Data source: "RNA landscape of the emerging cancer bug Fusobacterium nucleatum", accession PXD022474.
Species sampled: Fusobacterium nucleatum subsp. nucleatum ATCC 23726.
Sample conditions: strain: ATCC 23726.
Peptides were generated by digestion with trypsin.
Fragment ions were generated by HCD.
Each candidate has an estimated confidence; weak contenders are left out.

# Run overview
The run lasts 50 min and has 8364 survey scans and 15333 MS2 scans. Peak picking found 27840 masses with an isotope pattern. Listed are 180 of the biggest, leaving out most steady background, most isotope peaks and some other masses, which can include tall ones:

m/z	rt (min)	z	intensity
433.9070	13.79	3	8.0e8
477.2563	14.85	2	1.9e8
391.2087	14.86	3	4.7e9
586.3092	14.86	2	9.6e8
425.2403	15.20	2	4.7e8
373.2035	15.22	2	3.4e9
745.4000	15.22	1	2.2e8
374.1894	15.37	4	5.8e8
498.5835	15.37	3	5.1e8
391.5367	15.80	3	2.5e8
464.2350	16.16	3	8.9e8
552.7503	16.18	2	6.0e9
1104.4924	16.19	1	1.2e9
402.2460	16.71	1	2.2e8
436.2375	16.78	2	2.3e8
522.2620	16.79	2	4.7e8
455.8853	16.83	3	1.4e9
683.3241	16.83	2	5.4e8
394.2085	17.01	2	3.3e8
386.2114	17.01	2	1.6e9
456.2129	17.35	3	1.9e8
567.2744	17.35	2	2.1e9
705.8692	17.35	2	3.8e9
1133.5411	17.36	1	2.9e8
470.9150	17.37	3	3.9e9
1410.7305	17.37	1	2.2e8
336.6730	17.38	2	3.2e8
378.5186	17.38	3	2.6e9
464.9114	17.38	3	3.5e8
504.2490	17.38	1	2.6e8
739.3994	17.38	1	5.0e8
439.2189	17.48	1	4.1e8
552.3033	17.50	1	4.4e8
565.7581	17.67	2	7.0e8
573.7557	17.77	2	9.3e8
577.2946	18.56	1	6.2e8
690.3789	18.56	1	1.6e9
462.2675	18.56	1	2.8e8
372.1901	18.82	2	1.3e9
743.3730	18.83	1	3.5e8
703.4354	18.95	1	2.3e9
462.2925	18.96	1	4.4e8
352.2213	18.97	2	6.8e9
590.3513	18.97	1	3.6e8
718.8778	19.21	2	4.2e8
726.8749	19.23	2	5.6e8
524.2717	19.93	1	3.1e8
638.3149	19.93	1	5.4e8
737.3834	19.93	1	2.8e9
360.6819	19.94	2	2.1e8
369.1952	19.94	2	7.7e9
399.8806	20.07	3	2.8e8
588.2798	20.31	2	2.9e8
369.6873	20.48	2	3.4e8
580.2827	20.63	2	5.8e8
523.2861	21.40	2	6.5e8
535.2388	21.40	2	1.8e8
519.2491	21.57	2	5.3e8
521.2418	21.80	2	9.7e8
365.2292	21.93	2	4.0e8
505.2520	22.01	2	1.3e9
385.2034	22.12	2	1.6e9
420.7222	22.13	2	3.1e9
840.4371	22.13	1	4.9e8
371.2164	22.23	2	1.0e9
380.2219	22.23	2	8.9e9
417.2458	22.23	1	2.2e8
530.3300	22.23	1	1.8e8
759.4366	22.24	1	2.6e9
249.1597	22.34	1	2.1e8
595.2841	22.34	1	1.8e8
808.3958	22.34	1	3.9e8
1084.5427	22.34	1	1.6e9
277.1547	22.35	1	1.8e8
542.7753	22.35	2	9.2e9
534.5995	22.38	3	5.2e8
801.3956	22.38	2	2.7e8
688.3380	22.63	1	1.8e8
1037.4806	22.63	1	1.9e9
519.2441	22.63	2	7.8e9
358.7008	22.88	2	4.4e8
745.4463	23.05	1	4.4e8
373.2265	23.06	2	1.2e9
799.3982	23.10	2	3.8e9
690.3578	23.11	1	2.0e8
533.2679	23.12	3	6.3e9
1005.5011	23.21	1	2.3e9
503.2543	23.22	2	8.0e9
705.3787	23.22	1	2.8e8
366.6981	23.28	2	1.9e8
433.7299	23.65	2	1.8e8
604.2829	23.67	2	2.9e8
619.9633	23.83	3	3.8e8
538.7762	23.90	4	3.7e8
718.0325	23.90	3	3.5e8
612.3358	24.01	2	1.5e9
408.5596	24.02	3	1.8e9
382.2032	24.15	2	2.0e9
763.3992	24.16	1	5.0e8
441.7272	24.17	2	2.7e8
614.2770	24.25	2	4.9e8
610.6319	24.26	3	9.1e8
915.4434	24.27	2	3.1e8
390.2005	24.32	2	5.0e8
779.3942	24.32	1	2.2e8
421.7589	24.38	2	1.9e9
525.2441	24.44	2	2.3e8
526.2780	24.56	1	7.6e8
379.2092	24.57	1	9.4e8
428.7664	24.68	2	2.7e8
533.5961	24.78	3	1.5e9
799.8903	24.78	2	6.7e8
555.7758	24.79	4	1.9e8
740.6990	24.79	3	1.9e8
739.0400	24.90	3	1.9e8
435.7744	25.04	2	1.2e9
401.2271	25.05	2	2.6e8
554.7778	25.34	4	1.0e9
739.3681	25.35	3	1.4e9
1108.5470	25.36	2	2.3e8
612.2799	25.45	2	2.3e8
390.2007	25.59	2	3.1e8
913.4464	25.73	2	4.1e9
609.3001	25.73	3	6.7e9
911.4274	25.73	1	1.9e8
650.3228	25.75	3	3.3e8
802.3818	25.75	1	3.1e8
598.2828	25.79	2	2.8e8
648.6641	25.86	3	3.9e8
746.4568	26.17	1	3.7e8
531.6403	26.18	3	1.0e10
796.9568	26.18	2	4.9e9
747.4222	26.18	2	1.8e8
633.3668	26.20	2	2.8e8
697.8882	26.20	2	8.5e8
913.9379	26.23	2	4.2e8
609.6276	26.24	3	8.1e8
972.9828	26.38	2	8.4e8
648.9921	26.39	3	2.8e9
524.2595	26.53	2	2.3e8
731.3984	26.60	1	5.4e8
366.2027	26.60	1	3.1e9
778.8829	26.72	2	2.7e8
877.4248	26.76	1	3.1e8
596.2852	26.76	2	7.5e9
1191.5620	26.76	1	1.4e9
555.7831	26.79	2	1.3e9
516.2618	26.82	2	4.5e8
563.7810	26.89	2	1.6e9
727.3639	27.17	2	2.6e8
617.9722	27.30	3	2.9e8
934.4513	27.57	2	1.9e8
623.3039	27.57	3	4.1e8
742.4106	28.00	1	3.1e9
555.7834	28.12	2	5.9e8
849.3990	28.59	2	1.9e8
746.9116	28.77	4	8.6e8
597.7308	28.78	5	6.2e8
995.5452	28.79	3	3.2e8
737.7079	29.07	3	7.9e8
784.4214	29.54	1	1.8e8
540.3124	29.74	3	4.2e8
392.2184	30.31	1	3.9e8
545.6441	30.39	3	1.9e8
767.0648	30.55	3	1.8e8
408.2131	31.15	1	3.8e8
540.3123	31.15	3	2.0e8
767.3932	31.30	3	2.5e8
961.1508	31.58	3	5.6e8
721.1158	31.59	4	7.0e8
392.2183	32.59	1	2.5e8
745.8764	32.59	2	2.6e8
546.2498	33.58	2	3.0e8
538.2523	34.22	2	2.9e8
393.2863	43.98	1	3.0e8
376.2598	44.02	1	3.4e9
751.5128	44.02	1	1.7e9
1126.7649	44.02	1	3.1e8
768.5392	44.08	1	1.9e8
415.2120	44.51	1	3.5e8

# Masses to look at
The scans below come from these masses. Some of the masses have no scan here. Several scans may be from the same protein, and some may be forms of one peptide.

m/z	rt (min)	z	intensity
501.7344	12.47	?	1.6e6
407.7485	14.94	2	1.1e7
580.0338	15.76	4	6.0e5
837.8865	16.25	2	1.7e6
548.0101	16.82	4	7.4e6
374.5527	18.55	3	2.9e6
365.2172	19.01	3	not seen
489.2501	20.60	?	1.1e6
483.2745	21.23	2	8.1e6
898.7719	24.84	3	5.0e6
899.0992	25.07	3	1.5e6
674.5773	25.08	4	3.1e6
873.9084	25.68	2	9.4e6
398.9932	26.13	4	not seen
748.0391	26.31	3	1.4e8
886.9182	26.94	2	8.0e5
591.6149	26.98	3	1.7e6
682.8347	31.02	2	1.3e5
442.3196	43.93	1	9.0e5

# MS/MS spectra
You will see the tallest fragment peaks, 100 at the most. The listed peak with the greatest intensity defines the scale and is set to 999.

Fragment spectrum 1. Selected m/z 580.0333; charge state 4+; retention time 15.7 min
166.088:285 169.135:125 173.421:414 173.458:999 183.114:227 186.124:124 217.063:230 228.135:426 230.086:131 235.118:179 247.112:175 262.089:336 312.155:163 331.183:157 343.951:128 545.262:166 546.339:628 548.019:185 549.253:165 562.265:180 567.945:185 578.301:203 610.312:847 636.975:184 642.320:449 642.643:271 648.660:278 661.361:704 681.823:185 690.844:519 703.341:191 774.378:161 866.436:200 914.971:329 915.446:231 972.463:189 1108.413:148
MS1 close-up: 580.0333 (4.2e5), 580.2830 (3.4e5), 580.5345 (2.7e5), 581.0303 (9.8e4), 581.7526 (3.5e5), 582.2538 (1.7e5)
Peak annotations: y5 546.339; y6 661.361; y6^2 331.183; y13^2 642.320; y14^2 690.844; y17^2 866.436; y18^2 914.971; y18^3 610.312; y21^4 548.019; b3 228.135; int. PVD 312.155
Ranking:
  GAVM(+15.99)NPVDHPHGGGEGKN(+0.98)SVGRK (0.85)
Source protein: Large ribosomal subunit protein uL2 (rplB, Q8RIF8)

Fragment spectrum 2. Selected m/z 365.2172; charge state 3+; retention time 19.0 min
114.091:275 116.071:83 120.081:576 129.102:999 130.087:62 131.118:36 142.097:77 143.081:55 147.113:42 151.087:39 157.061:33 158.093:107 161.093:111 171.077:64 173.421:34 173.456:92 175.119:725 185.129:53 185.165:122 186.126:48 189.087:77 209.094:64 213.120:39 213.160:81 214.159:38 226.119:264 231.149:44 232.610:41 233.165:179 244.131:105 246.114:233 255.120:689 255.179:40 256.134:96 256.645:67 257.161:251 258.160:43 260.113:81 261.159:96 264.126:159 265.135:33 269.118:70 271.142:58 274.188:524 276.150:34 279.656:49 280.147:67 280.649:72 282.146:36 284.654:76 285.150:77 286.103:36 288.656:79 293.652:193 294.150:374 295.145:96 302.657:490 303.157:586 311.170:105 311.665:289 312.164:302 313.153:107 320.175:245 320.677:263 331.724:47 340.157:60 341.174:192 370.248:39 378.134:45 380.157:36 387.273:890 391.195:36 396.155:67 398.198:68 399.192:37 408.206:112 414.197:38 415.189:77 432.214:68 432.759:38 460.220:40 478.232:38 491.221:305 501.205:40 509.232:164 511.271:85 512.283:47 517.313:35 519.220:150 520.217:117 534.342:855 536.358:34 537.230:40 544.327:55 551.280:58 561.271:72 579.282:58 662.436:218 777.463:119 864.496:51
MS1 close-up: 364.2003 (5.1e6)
Peak annotations: y1 175.119; y2 274.188; y3 387.273; y4 534.342; y5 662.436; y5^2 331.724; y6 777.463; y7 864.496; y7^2 432.759; b4 432.214; y1-NH3 158.093; y2-NH3 257.161; y3-NH3 370.248; y4-NH3 517.313; b2-NH3 213.120; b4-H2O 414.197; b4-NH3 415.189; int. SDKF 478.232; imm F 120.081
Ranking:
  KTSDKFIVR (0.99)
Source protein: Large ribosomal subunit protein uL2 (rplB, Q8RIF8)

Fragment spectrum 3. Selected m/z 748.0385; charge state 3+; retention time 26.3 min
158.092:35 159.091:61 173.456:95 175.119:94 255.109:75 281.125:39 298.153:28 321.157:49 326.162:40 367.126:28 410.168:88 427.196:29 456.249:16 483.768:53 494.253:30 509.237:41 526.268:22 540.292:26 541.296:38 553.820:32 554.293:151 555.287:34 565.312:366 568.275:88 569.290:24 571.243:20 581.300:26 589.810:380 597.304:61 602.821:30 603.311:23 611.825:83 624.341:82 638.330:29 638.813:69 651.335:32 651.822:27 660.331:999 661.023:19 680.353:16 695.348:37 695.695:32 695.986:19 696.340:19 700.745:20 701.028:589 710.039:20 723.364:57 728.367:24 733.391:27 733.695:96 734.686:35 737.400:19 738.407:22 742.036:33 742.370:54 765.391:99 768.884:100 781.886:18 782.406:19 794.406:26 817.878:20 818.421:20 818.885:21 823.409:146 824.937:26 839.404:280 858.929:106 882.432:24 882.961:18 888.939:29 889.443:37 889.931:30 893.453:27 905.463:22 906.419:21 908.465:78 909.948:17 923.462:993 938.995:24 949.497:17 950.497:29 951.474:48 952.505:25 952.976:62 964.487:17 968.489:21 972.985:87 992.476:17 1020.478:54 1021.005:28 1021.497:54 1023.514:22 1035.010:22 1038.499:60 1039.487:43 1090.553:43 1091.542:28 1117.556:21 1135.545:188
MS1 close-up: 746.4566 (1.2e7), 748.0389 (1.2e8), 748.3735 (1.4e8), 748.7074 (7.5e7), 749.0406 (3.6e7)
Peak annotations: no assignments
Ranking: not identified

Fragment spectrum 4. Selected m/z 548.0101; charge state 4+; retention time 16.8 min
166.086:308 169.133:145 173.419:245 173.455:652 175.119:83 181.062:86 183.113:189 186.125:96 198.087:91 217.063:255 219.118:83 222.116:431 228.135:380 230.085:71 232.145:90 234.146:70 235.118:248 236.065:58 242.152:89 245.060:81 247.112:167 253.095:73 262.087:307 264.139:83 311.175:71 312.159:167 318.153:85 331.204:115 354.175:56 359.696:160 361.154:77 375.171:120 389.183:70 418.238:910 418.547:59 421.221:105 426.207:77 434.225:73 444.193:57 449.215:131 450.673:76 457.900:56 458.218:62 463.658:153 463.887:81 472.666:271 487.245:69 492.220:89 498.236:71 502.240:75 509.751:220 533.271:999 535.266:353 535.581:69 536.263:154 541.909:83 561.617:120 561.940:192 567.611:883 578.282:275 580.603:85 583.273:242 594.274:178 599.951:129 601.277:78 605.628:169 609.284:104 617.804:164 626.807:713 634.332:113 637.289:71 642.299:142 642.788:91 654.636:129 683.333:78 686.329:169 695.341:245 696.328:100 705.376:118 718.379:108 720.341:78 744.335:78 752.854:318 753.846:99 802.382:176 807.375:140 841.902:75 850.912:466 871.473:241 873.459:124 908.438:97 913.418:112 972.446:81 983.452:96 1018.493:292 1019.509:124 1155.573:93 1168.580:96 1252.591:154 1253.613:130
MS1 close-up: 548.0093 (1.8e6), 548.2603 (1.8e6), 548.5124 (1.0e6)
Against scan 1, this peptide measures about 128.09 Da lighter. The peaks in common include that scan's b3. Shifted by that mass, divided by the ion's charge: that scan's y5 to 418.238 (y4 here), y6 to 533.271 (y5 here), y13^2 to 578.282 (y12^2 here), y14^2 to 626.807 (y13^2 here), y17^2 to 802.382 (y16^2 here).
Peak annotations: y1 175.119; y2 232.145; y3 331.204; y4 418.238; y5 533.271; y7 718.379; y7^2 359.696; y11 1018.493; y11^2 509.751; y12 1155.573; y12^2 578.282; y13 1252.591; y13^2 626.807; y14^2 695.341; y14^3 463.887; y15^2 752.854; y15^3 502.240; y16^2 802.382; y16^3 535.266; y17^2 850.912; y17^3 567.611; y18^3 605.628; y19^3 654.636; b3 228.135; b4 375.171; y13-H2O^2 617.804; y14-H2O^2 686.329; y15-NH3^2 744.335; y17-H2O^2 841.902; y19-H2O^2 972.446; b4-CH4SO 311.175; int. GK 186.125; int. VM(+15.99)-CO 219.118; int. HP 235.118; int. VM(+15.99) 247.112; int. DH 253.095; int. M(+15.99)N 262.087; int. PVD 312.159; int. VM(+15.99)N 361.154; int. PVDH 449.215
Ranking:
  GAVM(+15.99)NPVDHPHGGGEGKN(+0.98)SVGR (0.99)
Source protein: Large ribosomal subunit protein uL2 (rplB, Q8RIF8)

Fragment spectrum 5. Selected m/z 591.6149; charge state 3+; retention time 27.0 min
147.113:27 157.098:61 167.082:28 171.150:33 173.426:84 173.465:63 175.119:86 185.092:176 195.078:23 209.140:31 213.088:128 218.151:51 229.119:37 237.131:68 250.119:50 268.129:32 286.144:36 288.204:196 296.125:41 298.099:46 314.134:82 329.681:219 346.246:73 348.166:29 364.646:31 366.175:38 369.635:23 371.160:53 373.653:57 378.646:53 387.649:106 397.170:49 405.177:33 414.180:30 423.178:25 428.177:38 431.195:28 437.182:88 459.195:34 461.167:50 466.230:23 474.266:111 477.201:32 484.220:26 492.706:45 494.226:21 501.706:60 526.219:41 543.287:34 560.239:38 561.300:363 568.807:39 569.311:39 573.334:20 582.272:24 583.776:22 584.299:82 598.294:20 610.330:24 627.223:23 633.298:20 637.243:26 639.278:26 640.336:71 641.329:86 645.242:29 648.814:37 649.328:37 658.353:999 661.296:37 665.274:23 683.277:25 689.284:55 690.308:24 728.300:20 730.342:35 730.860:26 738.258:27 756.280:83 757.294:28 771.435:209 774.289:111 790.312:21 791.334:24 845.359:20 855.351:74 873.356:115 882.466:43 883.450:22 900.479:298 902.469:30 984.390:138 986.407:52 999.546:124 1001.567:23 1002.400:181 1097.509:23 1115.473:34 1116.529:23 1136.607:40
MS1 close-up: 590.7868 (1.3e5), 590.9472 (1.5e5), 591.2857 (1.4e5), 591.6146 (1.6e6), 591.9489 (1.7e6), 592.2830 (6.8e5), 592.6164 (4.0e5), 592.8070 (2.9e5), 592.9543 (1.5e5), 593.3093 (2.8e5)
Peak annotations: y1 175.119; y2 288.204; y4 474.266; y5 561.300; y6 658.353; y6^2 329.681; y7 771.435; y8 900.479; y9 999.546; y10 1136.607; y10^2 568.807; y11^2 648.814; b2 213.088; b3 314.134; b4 477.201; b6 774.289; b6^2 387.649; b7 873.356; b7^2 437.182; b8 1002.400; b8^2 501.706; b9 1115.473; y5-H2O 543.287; y6-H2O 640.336; y6-NH3 641.329; y8-H2O 882.466; y8-NH3 883.450; b2-H2O 195.078; b3-H2O 296.125; b4-H2O 459.195; b6-H2O 756.280; b6-H2O^2 378.646; b7-H2O 855.351; b7-H2O^2 428.177; b8-H2O 984.390; b8-H2O^2 492.706; a2 185.092; a3 286.144; a7 845.359; int. VE 229.119; int. C(+57.02)H 298.099; int. HVE-H2O 348.166; int. HVE 366.175; int. PSGE 371.160; y10^2 M+1 569.311
Ranking:
  (+26.02)-EGTYC(+57.02)HVELPSGELR (0.80)
Source protein: Large ribosomal subunit protein uL2 (rplB, Q8RIF8), if the peptide is right

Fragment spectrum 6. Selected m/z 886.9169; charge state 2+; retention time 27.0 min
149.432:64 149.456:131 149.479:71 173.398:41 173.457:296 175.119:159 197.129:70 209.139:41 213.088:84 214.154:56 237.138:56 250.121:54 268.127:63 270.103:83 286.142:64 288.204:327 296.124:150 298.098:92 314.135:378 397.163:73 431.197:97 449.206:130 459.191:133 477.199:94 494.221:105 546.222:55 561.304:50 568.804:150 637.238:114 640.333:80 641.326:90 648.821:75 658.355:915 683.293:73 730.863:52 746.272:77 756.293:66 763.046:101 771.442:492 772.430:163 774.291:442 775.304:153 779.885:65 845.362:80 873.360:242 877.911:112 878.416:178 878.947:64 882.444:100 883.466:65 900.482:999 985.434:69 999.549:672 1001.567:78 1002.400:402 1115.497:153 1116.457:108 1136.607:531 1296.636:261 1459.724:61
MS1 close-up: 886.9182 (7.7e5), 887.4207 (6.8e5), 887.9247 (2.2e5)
Peak annotations: y1 175.119; y2 288.204; y5 561.304; y6 658.355; y7 771.442; y8 900.482; y9 999.549; y10 1136.607; y10^2 568.804; y11 1296.636; y11^2 648.821; y12 1459.724; b2 213.088; b3 314.135; b4 477.199; b5 637.238; b6 774.291; b7 873.360; b8 1002.400; b9 1115.497; y6-NH3 641.326; y8-NH3 883.466; b3-H2O 296.124; b4-H2O 459.191; a3 286.142; a4 449.206; a7 845.362; precursor-H2O^2 877.911; precursor-NH3^2 878.416; int. C(+57.02)H-CO 270.103; int. C(+57.02)H 298.098
Ranking:
  (+26.02)-EGTYC(+57.02)HVELPSGELR (0.90)
Source protein: Large ribosomal subunit protein uL2 (rplB, Q8RIF8)

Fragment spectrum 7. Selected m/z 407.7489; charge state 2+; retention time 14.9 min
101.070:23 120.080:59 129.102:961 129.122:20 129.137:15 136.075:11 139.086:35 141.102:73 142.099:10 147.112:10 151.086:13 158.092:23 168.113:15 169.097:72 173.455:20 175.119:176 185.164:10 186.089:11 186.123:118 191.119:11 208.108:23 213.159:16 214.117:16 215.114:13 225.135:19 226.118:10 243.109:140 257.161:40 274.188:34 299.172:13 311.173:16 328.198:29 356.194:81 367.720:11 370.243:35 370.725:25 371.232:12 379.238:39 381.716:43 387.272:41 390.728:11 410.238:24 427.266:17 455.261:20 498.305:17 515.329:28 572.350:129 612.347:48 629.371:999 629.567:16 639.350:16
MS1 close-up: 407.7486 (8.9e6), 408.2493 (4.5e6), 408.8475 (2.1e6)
Peak annotations: y1 175.119; y2 274.188; y3 387.272; y4 515.329; y5 572.350; y6 629.371; y7^2 379.238; b2 186.123; y1-NH3 158.092; y2-NH3 257.161; y3-NH3 370.243; y4-NH3 498.305; y6-NH3 612.347; y7-NH3^2 370.725; b2-H2O 168.113; b2-NH3 169.097; b3-H2O 225.135; b3-NH3 226.118; int. LV-CO 185.164; int. LV 213.159; int. GGQ 243.109; int. GQL 299.172; int. GGQL 356.194; imm Q 101.070
Ranking:
  GKGGQLVR (0.99)
Source protein: Large ribosomal subunit protein uL2 (rplB, Q8RIF8)

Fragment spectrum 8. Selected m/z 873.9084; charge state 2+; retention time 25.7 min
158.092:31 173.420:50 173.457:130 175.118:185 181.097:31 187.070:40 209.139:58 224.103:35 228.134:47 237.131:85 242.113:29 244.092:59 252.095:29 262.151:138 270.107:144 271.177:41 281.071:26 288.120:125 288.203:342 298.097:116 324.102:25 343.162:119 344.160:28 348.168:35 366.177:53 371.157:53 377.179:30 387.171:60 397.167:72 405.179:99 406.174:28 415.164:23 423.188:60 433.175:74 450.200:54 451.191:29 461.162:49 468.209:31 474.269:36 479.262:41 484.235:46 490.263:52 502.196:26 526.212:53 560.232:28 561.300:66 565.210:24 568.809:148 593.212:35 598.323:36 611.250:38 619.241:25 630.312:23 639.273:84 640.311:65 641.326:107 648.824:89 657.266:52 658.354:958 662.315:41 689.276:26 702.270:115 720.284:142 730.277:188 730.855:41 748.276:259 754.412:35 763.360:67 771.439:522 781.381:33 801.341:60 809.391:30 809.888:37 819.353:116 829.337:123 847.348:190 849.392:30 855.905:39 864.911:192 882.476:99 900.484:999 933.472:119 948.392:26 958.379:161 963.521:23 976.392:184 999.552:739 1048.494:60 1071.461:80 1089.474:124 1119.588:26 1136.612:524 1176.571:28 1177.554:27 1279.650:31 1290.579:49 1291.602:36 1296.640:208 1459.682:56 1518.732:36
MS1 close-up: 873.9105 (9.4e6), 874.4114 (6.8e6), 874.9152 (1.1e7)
Relative to scan 6, this peptide measures about 26.02 Da lighter. The peaks in common include scan 6's y6, y7, y8, y9, y10, y10^2, y11 and y11^2. Shifted by that mass: that scan's b2 to 187.070, b3 to 288.120, b6 to 748.276, b7 to 847.348, b8 to 976.392.
Peak annotations: y1 175.118; y2 288.203; y4 474.269; y5 561.300; y6 658.354; y7 771.439; y8 900.484; y9 999.552; y10 1136.612; y10^2 568.809; y11 1296.640; y11^2 648.824; y14^2 809.391; b2 187.070; b3 288.120; b6 748.276; b7 847.348; b8 976.392; b9 1089.474; y1-NH3 158.092; y2-NH3 271.177; y6-NH3 641.326; y7-NH3 754.412; y8-H2O 882.476; y10-NH3 1119.588; y11-NH3^2 640.311; b3-H2O 270.107; b4-H2O 433.175; b5-H2O 593.212; b7-H2O 829.337; b8-H2O 958.379; b9-H2O 1071.461; a6 720.284; a7 819.353; a8 948.392; precursor-H2O^2 864.911; int. PSG-H2O 224.103; int. PSG 242.113; int. C(+57.02)H 298.097; int. YC(+57.02) 324.102; int. HVE-H2O 348.168; int. HVE 366.177; int. PSGE 371.157; int. C(+57.02)HV 397.167; int. YC(+57.02)H 461.162; int. HVEL 479.262; int. C(+57.02)HVE 526.212; int. YC(+57.02)HV 560.232; y14^2 M+1 809.888
Ranking:
  EGTYC(+57.02)HVELPSGELR (0.99)
Source protein: Large ribosomal subunit protein uL2 (rplB, Q8RIF8)
Apparently also in the isolation window: VQDLNQNGLTGDIDSR/2 at m/z 872.93, with b2 228.134; y2 262.151; b3 343.162; y3 377.179; y4 490.263; y6 662.315; y7 763.360; y9 933.472

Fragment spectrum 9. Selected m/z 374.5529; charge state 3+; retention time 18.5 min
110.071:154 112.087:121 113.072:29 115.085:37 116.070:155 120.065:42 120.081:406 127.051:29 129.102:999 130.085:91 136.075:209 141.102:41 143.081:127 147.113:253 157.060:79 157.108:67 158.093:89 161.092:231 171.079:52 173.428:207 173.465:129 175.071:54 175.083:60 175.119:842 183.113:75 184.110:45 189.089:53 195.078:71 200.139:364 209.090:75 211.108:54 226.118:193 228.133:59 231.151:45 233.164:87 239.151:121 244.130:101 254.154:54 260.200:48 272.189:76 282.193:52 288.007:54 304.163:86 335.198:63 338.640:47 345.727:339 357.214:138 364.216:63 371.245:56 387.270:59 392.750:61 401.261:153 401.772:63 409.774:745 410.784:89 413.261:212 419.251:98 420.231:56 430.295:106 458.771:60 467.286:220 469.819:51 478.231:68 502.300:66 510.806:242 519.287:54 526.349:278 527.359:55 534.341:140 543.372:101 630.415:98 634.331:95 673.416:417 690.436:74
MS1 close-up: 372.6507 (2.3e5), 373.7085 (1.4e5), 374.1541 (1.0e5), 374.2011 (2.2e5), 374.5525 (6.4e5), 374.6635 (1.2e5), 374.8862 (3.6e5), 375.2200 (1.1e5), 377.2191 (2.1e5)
Peak annotations: y1 175.119; y3 430.295; y4 543.372; y4^2 272.189; y5 690.436; y5^2 345.727; y6^2 409.774; y7^2 467.286; y8^2 510.806; b2 189.089; y1-H2O 157.108; y1-NH3 158.093; y3-NH3 413.261; y4-NH3 526.349; y5-NH3 673.416; y6-NH3^2 401.261; y7-NH3^2 458.771; b2-H2O 171.079; a2 161.092; int. DK 244.130; int. SDKF 478.231; imm R-NH3 112.087; imm F 120.081
Ranking:
  TSDKFIVRR (0.99)
Source protein: Large ribosomal subunit protein uL2 (rplB, Q8RIF8)

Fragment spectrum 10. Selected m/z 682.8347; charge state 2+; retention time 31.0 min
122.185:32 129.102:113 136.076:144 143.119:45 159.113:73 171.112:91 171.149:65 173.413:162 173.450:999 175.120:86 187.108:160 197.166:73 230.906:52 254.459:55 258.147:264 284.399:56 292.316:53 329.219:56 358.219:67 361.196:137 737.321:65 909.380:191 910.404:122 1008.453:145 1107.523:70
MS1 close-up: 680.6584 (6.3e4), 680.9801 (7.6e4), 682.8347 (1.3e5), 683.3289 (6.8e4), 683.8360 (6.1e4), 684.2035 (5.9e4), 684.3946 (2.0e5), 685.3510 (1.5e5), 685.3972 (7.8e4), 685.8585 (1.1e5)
Peak annotations: y1 175.120; y2 361.196; y7 909.380; y8 1008.453; y9 1107.523; b2 187.108; b3 258.147; a2 159.113
Ranking:
  SVAVVGDFNDWR (0.99)
Source protein: 1,4-alpha-glucan branching enzyme GlgB (glgB, Q8RF62)

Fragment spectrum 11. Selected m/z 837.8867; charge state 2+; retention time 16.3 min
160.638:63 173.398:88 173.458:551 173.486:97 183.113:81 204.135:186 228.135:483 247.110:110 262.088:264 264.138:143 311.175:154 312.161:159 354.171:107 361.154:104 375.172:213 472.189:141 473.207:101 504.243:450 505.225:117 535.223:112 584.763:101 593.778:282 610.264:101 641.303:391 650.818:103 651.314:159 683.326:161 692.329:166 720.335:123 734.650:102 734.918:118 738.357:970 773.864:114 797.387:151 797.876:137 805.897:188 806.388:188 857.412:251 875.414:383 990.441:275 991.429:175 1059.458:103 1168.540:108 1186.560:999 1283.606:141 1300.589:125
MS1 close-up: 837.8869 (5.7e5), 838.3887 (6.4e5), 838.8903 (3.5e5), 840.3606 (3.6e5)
Against scan 4, the neutral mass is about 514.25 Da lighter. Recurring here: scan 4's b3 and b4. Shifted by that mass, divided by the ion's charge: scan 4's y11 to 504.243 (y6 here), y17^2 to 593.778 (y12^2 here).
Peak annotations: y2 204.135; y6 504.243; y7 641.303; y8 738.357; y9 875.414; y10 990.441; y12 1186.560; y12^2 593.778; y13 1300.589; y13^2 650.818; y15^2 773.864; b3 228.135; b4 375.172; y8-H2O 720.335; y9-H2O 857.412; y12-H2O 1168.540; b4-CH4SO 311.175; b5-NH3 472.189; int. VM(+15.99) 247.110; int. M(+15.99)N 262.088; int. VM(+15.99)N 361.154; int. PVDHPH 683.326; y13^2 M+1 651.314
Ranking:
  GAVM(+15.99)NPVDHPHGGGEGK (0.99)
Source protein: Large ribosomal subunit protein uL2 (rplB, Q8RIF8)

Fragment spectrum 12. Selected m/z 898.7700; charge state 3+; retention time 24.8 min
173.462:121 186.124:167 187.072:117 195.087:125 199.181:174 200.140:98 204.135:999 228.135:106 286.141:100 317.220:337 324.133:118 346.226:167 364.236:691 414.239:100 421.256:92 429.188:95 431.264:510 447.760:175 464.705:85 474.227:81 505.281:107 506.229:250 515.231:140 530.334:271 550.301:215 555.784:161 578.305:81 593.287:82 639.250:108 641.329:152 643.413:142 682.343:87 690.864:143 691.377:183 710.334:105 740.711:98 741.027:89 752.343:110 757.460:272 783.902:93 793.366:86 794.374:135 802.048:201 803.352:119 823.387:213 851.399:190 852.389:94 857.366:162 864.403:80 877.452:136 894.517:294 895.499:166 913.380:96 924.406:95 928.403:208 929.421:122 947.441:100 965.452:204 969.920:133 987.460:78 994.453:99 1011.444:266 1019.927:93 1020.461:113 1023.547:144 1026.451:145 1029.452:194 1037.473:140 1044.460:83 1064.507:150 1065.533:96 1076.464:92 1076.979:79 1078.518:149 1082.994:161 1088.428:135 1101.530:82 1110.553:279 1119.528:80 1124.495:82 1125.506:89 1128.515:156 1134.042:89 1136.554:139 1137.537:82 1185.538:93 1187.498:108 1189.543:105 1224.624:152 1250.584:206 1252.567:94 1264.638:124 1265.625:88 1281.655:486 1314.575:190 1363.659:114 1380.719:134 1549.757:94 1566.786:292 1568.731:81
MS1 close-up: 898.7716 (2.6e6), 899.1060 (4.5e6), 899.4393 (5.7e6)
Peak annotations: y2 204.135; y3 317.220; y4 431.264; y5 530.334; y6 643.413; y7 757.460; y8 894.517; y8^2 447.760; y9 1023.547; y11 1224.624; y12 1281.655; y12^2 641.329; y13 1380.719; y13^2 690.864; y15 1566.786; y15^2 783.902; y21^2 1137.537; y23^3 823.387; b3 364.236; b4 421.256; b5 550.301; b6 710.334; b7 857.366; b7^2 429.188; b8 928.403; b8^2 464.705; b9 1029.452; b9^2 515.231; b10 1128.515; b11 1185.538; b12 1314.575; b19^2 1026.451; b20^2 1082.994; b22^2 1189.543; y2-H2O 186.124; y4-NH3 414.239; y12-NH3 1264.638; y13-NH3^2 682.343; y15-NH3 1549.757; y20-NH3^2 1064.507; b3-H2O 346.226; b7-CH4SO 793.366; b8-CH4SO 864.403; b9-CH4SO 965.452; b9-H2O 1011.444; b9-H2O^2 506.229; b12-CH4SO 1250.584; a2 199.181; int. GE 187.072; int. HG 195.087; int. NL-CO 200.140; int. NL 228.135; int. VGE 286.141; int. HGE 324.133
Ranking:
  LIHGEC(+57.02)M(+15.99)ATVGEVGNSEHNLVNIGK (0.50)
  LIHGEC(+57.02)M(+15.99)ATVGEVGNSEHNLVNLGK (0.50)
Mass alone cannot separate the I and L versions.
Source protein: Large ribosomal subunit protein uL2 (rplB, Q8RIF8)

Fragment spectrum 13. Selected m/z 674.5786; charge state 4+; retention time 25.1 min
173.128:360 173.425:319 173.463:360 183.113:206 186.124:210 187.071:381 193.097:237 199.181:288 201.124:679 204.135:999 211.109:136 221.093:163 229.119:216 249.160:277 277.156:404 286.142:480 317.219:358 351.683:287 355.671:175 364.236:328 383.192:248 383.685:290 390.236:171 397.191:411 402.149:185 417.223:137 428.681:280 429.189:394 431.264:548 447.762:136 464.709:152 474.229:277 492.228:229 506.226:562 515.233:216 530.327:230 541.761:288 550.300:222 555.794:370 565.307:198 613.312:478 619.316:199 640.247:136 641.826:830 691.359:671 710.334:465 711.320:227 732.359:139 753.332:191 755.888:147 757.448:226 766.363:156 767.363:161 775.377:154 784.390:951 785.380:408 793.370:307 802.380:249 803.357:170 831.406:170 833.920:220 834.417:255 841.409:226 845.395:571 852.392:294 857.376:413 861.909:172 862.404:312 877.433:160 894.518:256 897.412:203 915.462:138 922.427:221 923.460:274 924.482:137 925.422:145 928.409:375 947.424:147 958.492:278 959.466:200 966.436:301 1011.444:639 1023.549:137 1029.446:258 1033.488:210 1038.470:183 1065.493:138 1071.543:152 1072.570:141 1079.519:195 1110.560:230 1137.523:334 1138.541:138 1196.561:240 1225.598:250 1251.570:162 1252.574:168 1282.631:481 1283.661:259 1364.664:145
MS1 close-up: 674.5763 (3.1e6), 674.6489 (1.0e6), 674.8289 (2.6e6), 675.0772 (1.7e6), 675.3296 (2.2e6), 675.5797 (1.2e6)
Peak annotations: y2 204.135; y3 317.219; y4 431.264; y5 530.327; y7 757.448; y8 894.518; y8^2 447.762; y9 1023.549; y10^2 555.794; y11 1225.598; y11^2 613.312; y12 1282.631; y12^2 641.826; y13^2 691.359; y14^2 755.888; y15^2 784.390; y16^2 833.920; b3 364.236; b5 550.300; b6 710.334; b6^2 355.671; b7 857.376; b7^2 429.189; b8 928.409; b8^2 464.709; b9 1029.446; b9^2 515.233; b23^3 831.406; y2-H2O 186.124; y13-NH3 1364.664; y15-H2O^2 775.377; b7-CH4SO 793.370; b9-H2O 1011.444; b9-H2O^2 506.226; a2 199.181; int. TV-CO 173.128; int. TV-H2O 183.113; int. GE 187.071; int. TV 201.124; int. EV-H2O 211.109; int. EV 229.119; int. VGE 286.142; y16^2 M+1 834.417
Ranking:
  LIHGEC(+57.02)M(+15.99)ATVGEVGN(+0.98)SEHNLVNIGK (0.85)
  LIHGEC(+57.02)M(+15.99)ATVGEVGN(+0.98)SEHNLVNLGK (0.15)
Mass alone cannot separate the I and L versions.
Source protein: Large ribosomal subunit protein uL2 (rplB, Q8RIF8)

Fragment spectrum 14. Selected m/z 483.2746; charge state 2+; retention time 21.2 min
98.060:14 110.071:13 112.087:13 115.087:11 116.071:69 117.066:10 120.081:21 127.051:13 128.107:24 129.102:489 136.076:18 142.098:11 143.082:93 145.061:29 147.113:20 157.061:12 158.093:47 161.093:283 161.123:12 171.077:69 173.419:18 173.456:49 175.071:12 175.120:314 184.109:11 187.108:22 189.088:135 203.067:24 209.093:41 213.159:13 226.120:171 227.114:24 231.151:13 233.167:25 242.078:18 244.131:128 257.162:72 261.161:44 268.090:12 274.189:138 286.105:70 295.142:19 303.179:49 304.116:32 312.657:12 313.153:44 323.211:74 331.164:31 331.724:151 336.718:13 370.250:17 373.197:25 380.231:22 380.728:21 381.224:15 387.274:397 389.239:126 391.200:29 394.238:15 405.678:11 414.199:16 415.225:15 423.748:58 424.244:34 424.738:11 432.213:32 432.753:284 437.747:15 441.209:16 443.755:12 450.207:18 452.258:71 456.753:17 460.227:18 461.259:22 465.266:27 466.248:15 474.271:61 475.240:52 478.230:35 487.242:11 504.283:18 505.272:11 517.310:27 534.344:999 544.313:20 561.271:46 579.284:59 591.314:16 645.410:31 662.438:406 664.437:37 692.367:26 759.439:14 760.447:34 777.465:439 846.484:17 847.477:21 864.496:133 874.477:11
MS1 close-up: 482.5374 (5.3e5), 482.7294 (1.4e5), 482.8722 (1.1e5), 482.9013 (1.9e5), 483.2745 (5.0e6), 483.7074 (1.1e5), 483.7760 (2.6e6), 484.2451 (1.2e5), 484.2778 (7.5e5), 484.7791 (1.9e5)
Against scan 2, the neutral mass is about 128.10 Da lighter. Recurring here: that scan's y2, y3, y4, y5, y5^2, y6, y7 and y7^2. Shifted by that mass: that scan's b4 to 304.116 (b3 here).
Peak annotations: y1 175.120; y2 274.189; y3 387.274; y4 534.344; y5 662.438; y5^2 331.724; y6 777.465; y6^2 389.239; y7 864.496; y7^2 432.753; b2 189.088; b3 304.116; b4 432.213; b5 579.284; b6 692.367; y1-NH3 158.093; y2-NH3 257.162; y3-NH3 370.250; y4-NH3 517.310; y5-NH3 645.410; y5-NH3^2 323.211; y6-NH3 760.447; y6-H2O^2 380.231; y6-NH3^2 380.728; y7-H2O 846.484; y7-NH3 847.477; y7-H2O^2 423.748; y7-NH3^2 424.244; b2-H2O 171.077; b3-H2O 286.105; b4-H2O 414.199; b5-H2O 561.271; a2 161.093; precursor-H2O^2 474.271; int. SD-CO 175.071; int. SD 203.067; int. IV 213.159; int. FI-CO 233.167; int. DK 244.131; int. FI 261.161; int. SDK-H2O 313.153; int. SDK 331.164; int. DKF 391.200; int. SDKF 478.230; int. DKFI 504.283; imm R-NH3 112.087; imm F 120.081
Ranking:
  TSDKFIVR (0.99)
Source protein: Large ribosomal subunit protein uL2 (rplB, Q8RIF8)

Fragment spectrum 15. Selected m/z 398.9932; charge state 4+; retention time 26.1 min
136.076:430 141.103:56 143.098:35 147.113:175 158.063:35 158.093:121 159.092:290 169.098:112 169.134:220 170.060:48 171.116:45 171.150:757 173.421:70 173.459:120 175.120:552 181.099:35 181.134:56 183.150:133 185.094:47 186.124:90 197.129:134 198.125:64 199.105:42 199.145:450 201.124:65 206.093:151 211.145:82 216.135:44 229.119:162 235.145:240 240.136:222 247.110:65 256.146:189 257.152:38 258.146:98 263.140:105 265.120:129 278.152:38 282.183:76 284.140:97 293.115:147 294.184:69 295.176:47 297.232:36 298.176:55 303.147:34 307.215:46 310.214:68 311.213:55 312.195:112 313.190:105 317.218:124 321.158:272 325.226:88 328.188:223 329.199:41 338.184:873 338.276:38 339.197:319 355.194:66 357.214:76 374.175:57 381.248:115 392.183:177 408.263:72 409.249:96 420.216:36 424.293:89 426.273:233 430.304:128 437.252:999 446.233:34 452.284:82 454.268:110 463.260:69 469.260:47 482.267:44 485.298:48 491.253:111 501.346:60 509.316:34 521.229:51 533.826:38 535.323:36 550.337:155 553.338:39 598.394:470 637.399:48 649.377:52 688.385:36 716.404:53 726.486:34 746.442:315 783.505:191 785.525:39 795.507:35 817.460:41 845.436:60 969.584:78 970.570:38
Peak annotations: y1 147.113; y3 317.218; y4 430.304; y5 501.346; y6 598.394; y7 726.486; y8 783.505; y9 969.584; y9^2 485.298; y10^2 533.826; b2 216.135; b3 313.190; b4 426.273; b2-H2O 198.125; b2-NH3 199.105; b3-H2O 295.176; b4-H2O 408.263; b4-NH3 409.249; b5-H2O 509.316; imm W 159.092
Ranking:
  KSPLTPWGKPALGIK (0.99)
Source protein: Large ribosomal subunit protein uL2 (rplB, Q8RIF8)

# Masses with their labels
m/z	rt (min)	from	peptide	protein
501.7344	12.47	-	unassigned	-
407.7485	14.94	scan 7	GKGGQLVR	rplB
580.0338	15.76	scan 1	GAVM(+15.99)NPVDHPHGGGEGKN(+0.98)SVGRK	rplB
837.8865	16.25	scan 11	GAVM(+15.99)NPVDHPHGGGEGK	rplB
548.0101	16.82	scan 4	GAVM(+15.99)NPVDHPHGGGEGKN(+0.98)SVGR	rplB
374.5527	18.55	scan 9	TSDKFIVRR	rplB
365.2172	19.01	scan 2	KTSDKFIVR	rplB
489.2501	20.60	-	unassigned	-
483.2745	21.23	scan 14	TSDKFIVR	rplB
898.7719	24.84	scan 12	LIHGEC(+57.02)M(+15.99)ATVGEVGNSEHNLVNIGK (I or L uncertain)	rplB
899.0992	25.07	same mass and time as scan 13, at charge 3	LIHGEC(+57.02)M(+15.99)ATVGEVGN(+0.98)SEHNLVNIGK	rplB
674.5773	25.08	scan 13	LIHGEC(+57.02)M(+15.99)ATVGEVGN(+0.98)SEHNLVNIGK	rplB
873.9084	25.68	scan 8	EGTYC(+57.02)HVELPSGELR	rplB
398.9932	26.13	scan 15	KSPLTPWGKPALGIK	rplB
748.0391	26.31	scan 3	unassigned	-
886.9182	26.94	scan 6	(+26.02)-EGTYC(+57.02)HVELPSGELR	rplB
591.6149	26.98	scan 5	(+26.02)-EGTYC(+57.02)HVELPSGELR (uncertain)	rplB, if the peptide is right
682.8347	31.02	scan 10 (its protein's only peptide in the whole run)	SVAVVGDFNDWR	glgB (rests on one peptide)
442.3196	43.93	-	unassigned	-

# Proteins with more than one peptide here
- Scans 1, 2, 4, 6, 7, 8, 9, 11, 12, 13, 14 and 15: 10 peptides of Large ribosomal subunit protein uL2 (rplB, Q8RIF8). These scans cover residues 149-156, 168-207, 222-258 and 263-272 of its 276 residues. Scan 5 may belong here too.